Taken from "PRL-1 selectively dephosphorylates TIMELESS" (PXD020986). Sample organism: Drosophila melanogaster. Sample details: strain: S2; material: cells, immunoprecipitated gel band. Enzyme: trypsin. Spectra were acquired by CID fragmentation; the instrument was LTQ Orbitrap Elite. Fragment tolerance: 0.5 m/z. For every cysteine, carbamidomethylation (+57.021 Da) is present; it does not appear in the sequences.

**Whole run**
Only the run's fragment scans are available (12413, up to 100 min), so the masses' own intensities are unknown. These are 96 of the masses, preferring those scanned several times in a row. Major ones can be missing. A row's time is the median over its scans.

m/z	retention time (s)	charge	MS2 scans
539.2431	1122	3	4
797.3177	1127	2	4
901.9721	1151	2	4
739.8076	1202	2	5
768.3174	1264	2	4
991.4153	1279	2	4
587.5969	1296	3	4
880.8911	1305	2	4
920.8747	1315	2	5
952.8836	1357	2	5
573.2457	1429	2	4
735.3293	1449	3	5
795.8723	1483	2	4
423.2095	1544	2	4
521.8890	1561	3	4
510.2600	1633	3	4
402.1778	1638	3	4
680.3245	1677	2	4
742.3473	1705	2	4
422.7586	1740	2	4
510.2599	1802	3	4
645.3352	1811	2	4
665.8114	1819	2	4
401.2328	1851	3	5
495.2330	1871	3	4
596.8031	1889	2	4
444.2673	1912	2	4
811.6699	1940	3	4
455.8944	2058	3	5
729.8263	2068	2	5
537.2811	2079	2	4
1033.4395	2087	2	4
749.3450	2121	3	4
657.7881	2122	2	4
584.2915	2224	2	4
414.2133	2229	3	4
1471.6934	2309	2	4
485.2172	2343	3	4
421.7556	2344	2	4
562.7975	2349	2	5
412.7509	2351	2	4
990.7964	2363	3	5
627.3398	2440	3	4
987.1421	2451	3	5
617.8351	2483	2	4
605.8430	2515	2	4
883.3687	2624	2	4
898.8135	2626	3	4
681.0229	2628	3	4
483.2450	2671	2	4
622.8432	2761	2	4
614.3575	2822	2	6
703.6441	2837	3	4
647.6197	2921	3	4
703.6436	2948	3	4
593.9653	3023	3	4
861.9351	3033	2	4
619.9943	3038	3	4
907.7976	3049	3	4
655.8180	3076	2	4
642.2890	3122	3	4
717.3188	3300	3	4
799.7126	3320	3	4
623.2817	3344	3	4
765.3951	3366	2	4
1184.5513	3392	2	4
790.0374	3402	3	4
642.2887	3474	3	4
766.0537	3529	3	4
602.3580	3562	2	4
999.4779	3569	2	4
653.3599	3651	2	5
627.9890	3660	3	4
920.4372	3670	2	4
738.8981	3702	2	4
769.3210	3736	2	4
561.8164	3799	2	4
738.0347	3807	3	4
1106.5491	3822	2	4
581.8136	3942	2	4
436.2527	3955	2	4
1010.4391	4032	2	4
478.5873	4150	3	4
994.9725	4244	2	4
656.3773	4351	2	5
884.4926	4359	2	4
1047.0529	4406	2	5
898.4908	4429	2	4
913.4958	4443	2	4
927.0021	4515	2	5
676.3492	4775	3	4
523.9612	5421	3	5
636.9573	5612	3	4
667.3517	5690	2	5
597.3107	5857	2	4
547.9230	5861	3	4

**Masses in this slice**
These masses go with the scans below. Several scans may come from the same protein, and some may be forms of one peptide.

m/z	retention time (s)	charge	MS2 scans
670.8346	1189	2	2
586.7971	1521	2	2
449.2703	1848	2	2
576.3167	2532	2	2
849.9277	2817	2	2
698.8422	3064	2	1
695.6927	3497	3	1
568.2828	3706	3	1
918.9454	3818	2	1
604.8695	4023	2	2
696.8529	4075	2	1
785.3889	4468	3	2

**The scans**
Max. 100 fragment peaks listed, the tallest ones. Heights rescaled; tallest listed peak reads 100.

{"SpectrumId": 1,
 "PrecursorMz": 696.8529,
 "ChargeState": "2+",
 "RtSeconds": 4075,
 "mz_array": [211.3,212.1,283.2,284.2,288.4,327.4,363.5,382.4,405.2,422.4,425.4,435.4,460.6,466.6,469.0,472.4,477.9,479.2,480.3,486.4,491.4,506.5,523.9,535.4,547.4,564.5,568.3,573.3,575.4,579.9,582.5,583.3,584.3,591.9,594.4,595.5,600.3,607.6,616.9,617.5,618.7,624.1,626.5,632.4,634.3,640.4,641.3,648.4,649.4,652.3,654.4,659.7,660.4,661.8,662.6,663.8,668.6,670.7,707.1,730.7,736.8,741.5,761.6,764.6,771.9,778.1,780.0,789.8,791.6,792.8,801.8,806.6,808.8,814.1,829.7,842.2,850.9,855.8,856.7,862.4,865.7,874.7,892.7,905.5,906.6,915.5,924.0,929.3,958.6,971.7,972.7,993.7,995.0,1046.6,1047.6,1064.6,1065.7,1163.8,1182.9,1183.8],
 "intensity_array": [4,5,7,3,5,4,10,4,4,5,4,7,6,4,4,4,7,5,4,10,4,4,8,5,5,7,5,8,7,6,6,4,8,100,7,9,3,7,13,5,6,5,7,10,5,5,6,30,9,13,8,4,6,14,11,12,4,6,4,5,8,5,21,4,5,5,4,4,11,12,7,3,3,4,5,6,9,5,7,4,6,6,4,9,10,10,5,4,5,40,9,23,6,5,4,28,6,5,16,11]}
Top hit: AASVASDLNEFLR
Confidence in the match: 90%
Source protein: Uncharacterized protein, isoform F (Dmel\CG7518, A0A0B4K6G6)
Annotation: 288.4 is y2; 382.4 is b5-H2O; 435.4 is y3; 523.9 is y9-H2O^2; 547.4 is y4-NH3; 564.5 is y4; 584.3 is b7-H2O; 660.4 is y5-H2O; 661.8 is y12^2; 791.6 is y6; 829.7 is b9; 906.6 is y7; 958.6 is b10; 993.7 is y8; 1046.6 is y9-H2O; 1064.6 is y9; 1065.7 is y9 iso1; 1163.8 is y10

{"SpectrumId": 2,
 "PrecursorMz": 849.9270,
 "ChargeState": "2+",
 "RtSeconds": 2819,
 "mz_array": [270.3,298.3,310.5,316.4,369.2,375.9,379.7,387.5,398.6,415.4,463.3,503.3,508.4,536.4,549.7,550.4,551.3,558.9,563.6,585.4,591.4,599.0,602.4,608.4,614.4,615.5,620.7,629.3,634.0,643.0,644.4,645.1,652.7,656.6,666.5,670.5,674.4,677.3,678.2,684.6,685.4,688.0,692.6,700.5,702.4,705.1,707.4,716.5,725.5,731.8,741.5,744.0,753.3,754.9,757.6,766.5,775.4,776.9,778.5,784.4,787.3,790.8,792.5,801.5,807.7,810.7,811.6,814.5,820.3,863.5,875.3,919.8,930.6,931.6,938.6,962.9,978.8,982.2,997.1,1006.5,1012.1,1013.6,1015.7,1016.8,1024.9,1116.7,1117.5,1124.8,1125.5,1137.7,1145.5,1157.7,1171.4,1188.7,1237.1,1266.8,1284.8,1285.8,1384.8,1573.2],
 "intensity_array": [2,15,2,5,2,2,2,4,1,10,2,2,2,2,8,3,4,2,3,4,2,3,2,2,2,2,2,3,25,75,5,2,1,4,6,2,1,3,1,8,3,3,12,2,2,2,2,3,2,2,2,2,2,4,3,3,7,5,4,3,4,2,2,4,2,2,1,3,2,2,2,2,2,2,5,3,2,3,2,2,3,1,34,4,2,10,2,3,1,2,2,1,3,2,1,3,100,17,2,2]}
Top hit: DPDRELSVPVEDTVK
Confidence in the match: 40%
Source protein: Serine-arginine repetitive matrix 2/3/4, isoform F (Srrm234, A8JNI2), if the peptide is right
Annotation: 585.4 is a5; 787.3 is y7; 792.5 is y14^2

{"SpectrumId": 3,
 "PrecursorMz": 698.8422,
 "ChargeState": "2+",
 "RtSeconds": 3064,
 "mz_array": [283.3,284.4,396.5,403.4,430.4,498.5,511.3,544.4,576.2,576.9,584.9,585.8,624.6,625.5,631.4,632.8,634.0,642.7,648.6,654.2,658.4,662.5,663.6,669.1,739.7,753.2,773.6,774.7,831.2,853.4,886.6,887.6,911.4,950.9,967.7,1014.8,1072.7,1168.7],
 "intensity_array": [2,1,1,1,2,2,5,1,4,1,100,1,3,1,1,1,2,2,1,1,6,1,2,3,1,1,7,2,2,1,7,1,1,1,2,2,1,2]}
Top hit: LDPGQLDNNPWK
Confidence in the match: 99%
Source protein: Uncharacterized protein, isoform F (Dmel\CG7518, A0A0B4K6G6)
Annotation: 430.4 is y3; 511.3 is b5; 576.2 is y10-H2O^2; 584.9 is y10^2; 624.6 is b6; 642.7 is y11^2; 658.4 is y5; 773.6 is y6; 774.7 is y6 iso1; 886.6 is y7; 887.6 is y7 iso1

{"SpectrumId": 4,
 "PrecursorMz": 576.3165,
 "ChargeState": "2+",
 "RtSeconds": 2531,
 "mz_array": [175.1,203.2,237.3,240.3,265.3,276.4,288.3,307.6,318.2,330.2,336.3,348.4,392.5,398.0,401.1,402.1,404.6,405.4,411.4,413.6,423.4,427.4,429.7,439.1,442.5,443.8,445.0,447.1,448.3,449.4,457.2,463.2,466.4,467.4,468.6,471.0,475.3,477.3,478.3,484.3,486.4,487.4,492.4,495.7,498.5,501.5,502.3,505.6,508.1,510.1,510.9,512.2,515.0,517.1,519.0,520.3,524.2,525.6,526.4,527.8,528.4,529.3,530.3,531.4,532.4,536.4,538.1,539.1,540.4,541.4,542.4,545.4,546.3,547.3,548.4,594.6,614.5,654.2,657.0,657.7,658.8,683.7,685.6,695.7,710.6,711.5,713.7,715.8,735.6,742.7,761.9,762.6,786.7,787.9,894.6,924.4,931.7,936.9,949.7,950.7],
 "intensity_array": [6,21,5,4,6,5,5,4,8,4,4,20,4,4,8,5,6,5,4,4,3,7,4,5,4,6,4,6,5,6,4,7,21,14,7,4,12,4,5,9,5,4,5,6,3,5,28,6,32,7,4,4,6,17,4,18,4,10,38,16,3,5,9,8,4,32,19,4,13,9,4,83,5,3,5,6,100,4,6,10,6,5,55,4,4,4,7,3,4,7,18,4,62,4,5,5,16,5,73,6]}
Top hit: TTYTAPASVLK
Confidence in the match: 99%
Source protein: Splicing factor 3B subunit 1 (Sf3b1, Q9VPR5)
Annotation: 203.2 is b2; 348.4 is b3-H2O; 449.4 is b4-H2O; 466.4 is y9-H2O^2; 475.3 is y9^2; 520.3 is b5-H2O; 538.1 is b5; 539.1 is b5 iso1; 614.5 is y6; 685.6 is y7; 786.7 is y8; 931.7 is y9-H2O; 949.7 is y9; 950.7 is y9 iso1

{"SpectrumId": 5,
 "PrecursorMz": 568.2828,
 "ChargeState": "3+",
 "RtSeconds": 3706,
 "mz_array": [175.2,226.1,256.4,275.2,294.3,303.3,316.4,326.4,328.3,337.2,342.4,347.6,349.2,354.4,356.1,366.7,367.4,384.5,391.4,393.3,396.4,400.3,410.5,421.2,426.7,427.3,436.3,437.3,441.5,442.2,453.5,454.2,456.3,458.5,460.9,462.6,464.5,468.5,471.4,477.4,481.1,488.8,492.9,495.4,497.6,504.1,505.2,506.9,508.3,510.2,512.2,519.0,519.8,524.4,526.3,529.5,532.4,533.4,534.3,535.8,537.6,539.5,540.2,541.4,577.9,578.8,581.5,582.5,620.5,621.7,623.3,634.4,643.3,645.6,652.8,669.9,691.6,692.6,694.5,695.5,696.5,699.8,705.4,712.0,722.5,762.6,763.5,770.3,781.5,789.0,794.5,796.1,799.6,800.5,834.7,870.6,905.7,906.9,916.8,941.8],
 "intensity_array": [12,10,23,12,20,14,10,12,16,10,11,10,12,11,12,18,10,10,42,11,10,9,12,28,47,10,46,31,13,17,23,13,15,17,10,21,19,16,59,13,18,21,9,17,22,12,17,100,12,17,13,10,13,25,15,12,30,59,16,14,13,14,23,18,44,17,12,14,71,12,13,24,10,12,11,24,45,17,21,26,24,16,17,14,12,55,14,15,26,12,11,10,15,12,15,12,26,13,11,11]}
Top hit: HTDATDASAAAAALAAFK
Confidence in the match: 99%
Source protein: Uncharacterized protein, isoform F (Dmel\CG7518, A0A0B4K6G6)
Annotation: 294.3 is y2; 354.4 is b3; 436.3 is y4; 471.4 is b10^2; 506.9 is b11^2; 526.3 is b5; 533.4 is b12-H2O^2; 577.9 is b13^2; 620.5 is y6; 634.4 is b14^2; 669.9 is b15^2; 691.6 is y7; 692.6 is y7 iso1; 762.6 is y8; 763.5 is y8 iso1

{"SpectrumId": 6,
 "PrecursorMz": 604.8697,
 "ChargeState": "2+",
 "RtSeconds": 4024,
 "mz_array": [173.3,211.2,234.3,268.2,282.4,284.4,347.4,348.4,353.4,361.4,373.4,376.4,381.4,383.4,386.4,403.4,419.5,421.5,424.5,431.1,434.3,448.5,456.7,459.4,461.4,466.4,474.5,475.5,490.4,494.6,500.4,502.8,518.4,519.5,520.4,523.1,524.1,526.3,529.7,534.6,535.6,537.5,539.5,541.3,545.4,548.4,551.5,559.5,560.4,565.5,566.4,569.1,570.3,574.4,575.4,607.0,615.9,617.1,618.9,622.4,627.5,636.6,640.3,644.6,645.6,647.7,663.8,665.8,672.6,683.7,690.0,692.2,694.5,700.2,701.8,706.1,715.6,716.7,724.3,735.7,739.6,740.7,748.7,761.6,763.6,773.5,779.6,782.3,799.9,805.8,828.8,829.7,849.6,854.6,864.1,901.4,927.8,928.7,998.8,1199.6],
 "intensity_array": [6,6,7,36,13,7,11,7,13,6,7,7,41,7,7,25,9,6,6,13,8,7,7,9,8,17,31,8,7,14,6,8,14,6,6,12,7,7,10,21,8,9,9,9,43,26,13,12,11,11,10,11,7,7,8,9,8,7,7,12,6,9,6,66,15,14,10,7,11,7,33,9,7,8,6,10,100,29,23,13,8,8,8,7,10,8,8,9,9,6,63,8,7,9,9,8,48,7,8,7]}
Top hit: LPAVLAVAALDR
Confidence in the match: 99%
Source protein: Uncharacterized protein, isoform F (Dmel\CG7518, A0A0B4K6G6)
Annotation: 211.2 is b2; 282.4 is b3; 353.4 is a4; 381.4 is b4; 386.4 is y3-NH3; 403.4 is y3; 474.5 is y4; 475.5 is y4 iso1; 494.6 is b5; 537.5 is a6; 545.4 is y5; 565.5 is b6; 627.5 is y6-NH3; 636.6 is a7; 644.6 is y6; 645.6 is y6 iso1; 715.6 is y7; 716.7 is y7 iso1; 735.7 is b8; 828.8 is y8; 829.7 is y8 iso1; 927.8 is y9; 928.7 is y9 iso1; 998.8 is y10

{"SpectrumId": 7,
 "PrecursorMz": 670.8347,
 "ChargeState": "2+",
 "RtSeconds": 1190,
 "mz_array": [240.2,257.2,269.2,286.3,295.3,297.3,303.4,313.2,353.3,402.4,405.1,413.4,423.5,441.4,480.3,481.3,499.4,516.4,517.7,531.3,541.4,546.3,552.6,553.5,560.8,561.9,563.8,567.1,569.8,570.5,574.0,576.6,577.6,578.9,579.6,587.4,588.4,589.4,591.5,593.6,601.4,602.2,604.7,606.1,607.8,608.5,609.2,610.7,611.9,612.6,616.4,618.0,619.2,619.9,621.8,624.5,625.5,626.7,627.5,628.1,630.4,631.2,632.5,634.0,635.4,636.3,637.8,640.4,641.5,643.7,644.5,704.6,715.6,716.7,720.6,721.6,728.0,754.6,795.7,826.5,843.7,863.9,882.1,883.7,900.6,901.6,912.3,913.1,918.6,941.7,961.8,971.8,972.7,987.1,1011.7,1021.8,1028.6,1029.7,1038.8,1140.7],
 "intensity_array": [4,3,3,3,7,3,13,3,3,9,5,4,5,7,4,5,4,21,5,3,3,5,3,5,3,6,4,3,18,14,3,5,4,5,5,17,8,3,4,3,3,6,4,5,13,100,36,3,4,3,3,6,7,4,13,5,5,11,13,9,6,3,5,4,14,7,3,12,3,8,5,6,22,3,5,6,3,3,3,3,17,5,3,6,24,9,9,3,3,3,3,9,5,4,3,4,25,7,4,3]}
Top hit: SPQGAGQQANVQR
Confidence in the match: 99%
Source protein: Sponge, isoform E (spg, Q9VAS8)
Annotation: 286.3 is y2-NH3; 295.3 is b3-H2O; 303.4 is y2; 313.2 is b3; 353.3 is b4-NH3; 402.4 is y3; 423.5 is b5-H2O; 441.4 is b5; 480.3 is b6-H2O; 481.3 is b6-NH3; 499.4 is y4-NH3; 516.4 is y4; 587.4 is y5; 588.4 is y5 iso1; 608.5 is b7-H2O; 627.5 is y12^2; 715.6 is y6; 716.7 is y6 iso1; 754.6 is b8; 826.5 is y7-NH3; 843.7 is y7; 900.6 is y8; 901.6 is y8 iso1; 971.8 is y9; 972.7 is y9 iso1; 1011.7 is y10-NH3; 1028.6 is y10; 1029.7 is y10 iso1

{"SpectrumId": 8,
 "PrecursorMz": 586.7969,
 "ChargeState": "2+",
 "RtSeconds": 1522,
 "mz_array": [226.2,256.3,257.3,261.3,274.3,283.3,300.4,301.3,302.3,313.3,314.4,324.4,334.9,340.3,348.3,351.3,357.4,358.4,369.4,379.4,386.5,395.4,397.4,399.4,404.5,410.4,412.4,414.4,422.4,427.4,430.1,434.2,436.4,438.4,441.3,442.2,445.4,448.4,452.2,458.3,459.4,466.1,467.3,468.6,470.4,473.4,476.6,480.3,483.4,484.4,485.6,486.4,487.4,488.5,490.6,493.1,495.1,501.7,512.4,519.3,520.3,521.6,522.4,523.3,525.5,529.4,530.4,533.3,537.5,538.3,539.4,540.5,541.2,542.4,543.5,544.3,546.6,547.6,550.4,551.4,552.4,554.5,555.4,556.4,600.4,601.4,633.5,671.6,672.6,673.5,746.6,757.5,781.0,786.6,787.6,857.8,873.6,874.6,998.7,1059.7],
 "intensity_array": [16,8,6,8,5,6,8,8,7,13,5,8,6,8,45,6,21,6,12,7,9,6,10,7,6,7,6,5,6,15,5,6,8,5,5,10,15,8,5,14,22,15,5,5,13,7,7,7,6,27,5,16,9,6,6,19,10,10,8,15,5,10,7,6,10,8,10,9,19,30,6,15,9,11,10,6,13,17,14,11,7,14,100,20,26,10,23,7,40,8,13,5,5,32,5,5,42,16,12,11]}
Top hit: LGESNVPQSGGK
Confidence in the match: 90%
Lower-ranked matches: IGQQLNDEQK (prob. 5%)
The fragments do not clearly separate these candidates.
Source protein: Uncharacterized protein, isoform F (Dmel\CG7518, A0A0B4K6G6)
Annotation, taking the likeliest candidate: 261.3 is y3; 300.4 is b3; 348.3 is y4; 458.3 is y5-H2O; 473.4 is a5; 483.4 is b5-H2O; 484.4 is b5-NH3; 530.4 is y11^2; 600.4 is b6; 601.4 is b6 iso1; 672.6 is y7; 673.5 is y7 iso1; 786.6 is y8; 787.6 is y8 iso1; 873.6 is y9; 874.6 is y9 iso1; 998.7 is a11; 1059.7 is y11

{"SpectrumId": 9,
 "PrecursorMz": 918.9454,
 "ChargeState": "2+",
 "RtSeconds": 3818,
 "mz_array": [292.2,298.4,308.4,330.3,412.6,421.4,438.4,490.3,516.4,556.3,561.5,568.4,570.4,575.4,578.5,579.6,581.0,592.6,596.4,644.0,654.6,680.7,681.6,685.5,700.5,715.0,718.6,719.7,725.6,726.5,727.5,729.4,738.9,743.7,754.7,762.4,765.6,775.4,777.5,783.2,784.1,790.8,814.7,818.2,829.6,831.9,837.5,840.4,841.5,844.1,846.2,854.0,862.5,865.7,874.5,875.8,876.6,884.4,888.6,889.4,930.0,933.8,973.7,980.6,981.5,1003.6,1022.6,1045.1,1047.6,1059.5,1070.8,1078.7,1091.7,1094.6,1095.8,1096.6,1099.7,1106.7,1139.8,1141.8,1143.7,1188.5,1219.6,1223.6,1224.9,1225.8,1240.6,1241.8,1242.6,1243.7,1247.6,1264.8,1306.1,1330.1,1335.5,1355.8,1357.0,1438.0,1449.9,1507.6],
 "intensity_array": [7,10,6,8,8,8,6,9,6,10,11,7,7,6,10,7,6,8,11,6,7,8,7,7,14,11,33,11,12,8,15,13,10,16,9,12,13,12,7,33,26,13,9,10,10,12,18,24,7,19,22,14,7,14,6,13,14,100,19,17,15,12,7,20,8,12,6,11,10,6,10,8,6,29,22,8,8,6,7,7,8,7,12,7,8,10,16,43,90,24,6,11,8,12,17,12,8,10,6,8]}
Top hit: ASNPLIFNDFGSGDAVGR
Confidence in the match: 90%
Source protein: Sponge, isoform E (spg, Q9VAS8)
Annotation: 578.5 is b6-H2O; 596.4 is b6; 700.5 is y8-H2O; 718.6 is y8; 719.7 is y8 iso1; 725.6 is b7-H2O; 743.7 is b7; 783.2 is y15^2; 829.6 is a8; 865.7 is y9; 980.6 is y10; 981.5 is y10 iso1; 1091.7 is a10; 1094.6 is y11; 1095.8 is y11 iso1; 1241.8 is y12; 1449.9 is y14-H2O

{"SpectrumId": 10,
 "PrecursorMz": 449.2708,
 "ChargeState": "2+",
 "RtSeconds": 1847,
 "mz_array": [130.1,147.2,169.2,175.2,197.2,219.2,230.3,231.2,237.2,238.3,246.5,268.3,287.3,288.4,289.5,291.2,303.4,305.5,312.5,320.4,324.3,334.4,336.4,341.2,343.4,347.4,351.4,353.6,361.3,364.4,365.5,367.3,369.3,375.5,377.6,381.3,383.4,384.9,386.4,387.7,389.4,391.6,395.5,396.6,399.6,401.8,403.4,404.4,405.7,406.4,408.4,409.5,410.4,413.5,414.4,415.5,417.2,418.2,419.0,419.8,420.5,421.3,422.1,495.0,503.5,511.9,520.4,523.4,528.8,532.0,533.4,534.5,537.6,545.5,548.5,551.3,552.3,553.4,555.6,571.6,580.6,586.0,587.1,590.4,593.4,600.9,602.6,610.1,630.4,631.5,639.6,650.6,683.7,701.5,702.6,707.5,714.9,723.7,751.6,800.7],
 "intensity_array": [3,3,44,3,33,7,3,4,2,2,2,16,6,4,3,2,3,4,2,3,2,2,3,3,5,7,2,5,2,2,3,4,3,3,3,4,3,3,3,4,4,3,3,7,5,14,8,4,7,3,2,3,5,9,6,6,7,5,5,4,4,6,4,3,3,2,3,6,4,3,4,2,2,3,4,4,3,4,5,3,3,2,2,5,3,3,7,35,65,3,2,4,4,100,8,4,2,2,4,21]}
Top hit: PVAPSVVTK
Confidence in the match: 99%
Source protein: Uncharacterized protein, isoform F (Dmel\CG7518, A0A0B4K6G6)
Annotation: 147.2 is y1; 169.2 is a2; 197.2 is b2; 230.3 is y2-H2O; 268.3 is b3; 630.4 is y6; 631.5 is y6 iso1; 650.6 is b7; 701.5 is y7; 702.6 is y7 iso1; 751.6 is b8; 800.7 is y8

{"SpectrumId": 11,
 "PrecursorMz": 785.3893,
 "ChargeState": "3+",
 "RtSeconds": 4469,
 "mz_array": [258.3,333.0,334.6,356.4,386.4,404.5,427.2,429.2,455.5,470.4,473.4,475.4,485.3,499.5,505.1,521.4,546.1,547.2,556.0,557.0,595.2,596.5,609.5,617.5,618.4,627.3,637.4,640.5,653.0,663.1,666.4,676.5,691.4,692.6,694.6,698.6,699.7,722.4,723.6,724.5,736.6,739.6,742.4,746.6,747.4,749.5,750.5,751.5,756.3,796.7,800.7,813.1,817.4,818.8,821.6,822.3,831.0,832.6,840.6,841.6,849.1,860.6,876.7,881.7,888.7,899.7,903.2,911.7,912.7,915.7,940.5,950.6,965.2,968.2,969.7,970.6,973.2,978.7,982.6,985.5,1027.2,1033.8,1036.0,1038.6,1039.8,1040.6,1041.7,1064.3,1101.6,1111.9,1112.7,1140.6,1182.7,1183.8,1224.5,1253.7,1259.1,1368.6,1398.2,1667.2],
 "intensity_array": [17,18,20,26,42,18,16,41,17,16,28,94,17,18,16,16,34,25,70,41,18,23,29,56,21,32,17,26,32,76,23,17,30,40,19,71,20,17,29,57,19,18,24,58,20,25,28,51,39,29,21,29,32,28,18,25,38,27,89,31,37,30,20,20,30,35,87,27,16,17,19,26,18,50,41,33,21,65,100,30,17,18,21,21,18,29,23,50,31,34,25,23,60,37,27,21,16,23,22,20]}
Top hit: AAAAAAAEAAAAAEAAAAAAAEAAAEQK
Confidence in the match: 99%
Source protein: Uncharacterized protein, isoform F (Dmel\CG7518, A0A0B4K6G6)
Annotation: 258.3 is y2-NH3; 356.4 is b5; 404.5 is y3; 427.2 is b6; 470.4 is a7; 475.4 is y4; 609.5 is b8-H2O; 617.5 is y6; 618.4 is y6 iso1; 627.3 is b16^2 or b8; 663.1 is b17^2; 698.6 is b18^2; 722.4 is y16^2; 746.6 is y7; 747.4 is y7 iso1; 751.5 is b10-H2O; 817.4 is y8; 840.6 is b11; 841.6 is b11 iso1; 860.6 is b22-H2O^2; 888.7 is y9; 911.7 is b12; 912.7 is b12 iso1; 940.5 is b24^2; 982.6 is b13; 1036.0 is y24^2; 1040.6 is b26^2; 1101.6 is y12; 1182.7 is b15; 1183.8 is b15 iso1; 1253.7 is b16

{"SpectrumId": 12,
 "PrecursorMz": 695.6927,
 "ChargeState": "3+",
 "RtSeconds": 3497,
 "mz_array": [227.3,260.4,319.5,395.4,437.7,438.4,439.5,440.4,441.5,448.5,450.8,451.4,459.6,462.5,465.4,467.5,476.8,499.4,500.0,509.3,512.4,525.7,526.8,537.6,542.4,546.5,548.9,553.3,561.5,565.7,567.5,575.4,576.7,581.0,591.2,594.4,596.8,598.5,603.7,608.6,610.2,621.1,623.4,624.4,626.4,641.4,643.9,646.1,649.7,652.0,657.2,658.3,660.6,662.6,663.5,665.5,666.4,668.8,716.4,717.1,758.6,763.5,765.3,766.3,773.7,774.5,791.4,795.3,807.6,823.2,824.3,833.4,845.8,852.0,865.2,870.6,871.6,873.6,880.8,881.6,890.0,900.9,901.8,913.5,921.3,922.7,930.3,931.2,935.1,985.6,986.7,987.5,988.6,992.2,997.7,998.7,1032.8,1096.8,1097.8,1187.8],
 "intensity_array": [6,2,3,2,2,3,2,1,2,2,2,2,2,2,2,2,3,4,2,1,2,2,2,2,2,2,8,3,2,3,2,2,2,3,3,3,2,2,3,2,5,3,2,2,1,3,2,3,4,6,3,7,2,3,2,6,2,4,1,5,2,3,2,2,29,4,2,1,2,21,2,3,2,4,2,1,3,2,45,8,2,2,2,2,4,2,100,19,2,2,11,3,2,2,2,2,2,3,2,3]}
Top hit: LLVDVNEDSLSPEELKER
Confidence in the match: 98%
Source protein: Splicing factor 3B subunit 1 (Sf3b1, Q9VPR5)
Annotation: 227.3 is b2; 548.9 is y14^3; 594.4 is y10^2; 773.7 is y13^2; 823.2 is y14^2; 880.8 is y15^2; 930.3 is y16^2; 986.7 is y17^2

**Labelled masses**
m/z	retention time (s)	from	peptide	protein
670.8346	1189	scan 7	SPQGAGQQANVQR	spg
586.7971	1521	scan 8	LGESNVPQSGGK	Uncharacterized protein, isoform F (A0A0B4K6G6)
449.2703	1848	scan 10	PVAPSVVTK	Uncharacterized protein, isoform F (A0A0B4K6G6)
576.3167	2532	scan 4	TTYTAPASVLK	Sf3b1
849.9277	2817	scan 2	DPDRELSVPVEDTVK (only a guess)	Srrm234, if the peptide is right
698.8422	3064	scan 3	LDPGQLDNNPWK	Uncharacterized protein, isoform F (A0A0B4K6G6)
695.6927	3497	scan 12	LLVDVNEDSLSPEELKER	Sf3b1
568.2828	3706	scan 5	HTDATDASAAAAALAAFK	Uncharacterized protein, isoform F (A0A0B4K6G6)
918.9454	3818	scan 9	ASNPLIFNDFGSGDAVGR	spg
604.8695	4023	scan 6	LPAVLAVAALDR	Uncharacterized protein, isoform F (A0A0B4K6G6)
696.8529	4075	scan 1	AASVASDLNEFLR	Uncharacterized protein, isoform F (A0A0B4K6G6)
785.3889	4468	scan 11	AAAAAAAEAAAAAEAAAAAAAEAAAEQK	Uncharacterized protein, isoform F (A0A0B4K6G6)

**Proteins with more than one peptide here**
- Scans 1, 3, 5, 6, 8, 10 and 11: 7 peptides of Uncharacterized protein, isoform F (Dmel\CG7518, A0A0B4K6G6). These scans cover residues 878-889, 996-1007, 1031-1048, 1381-1408, 1496-1507, 1551-1559 and 2377-2389 of its 2460 residues.
- Scans 4 and 12: 2 peptides of Splicing factor 3B subunit 1 (Sf3b1, Q9VPR5). These scans cover residues 90-100 and 514-531 of its 1340 residues.
- Scans 7 and 9: 2 peptides of Sponge, isoform E (spg, Q9VAS8). These scans cover residues 1553-1565 and 1746-1763 of its 2187 residues.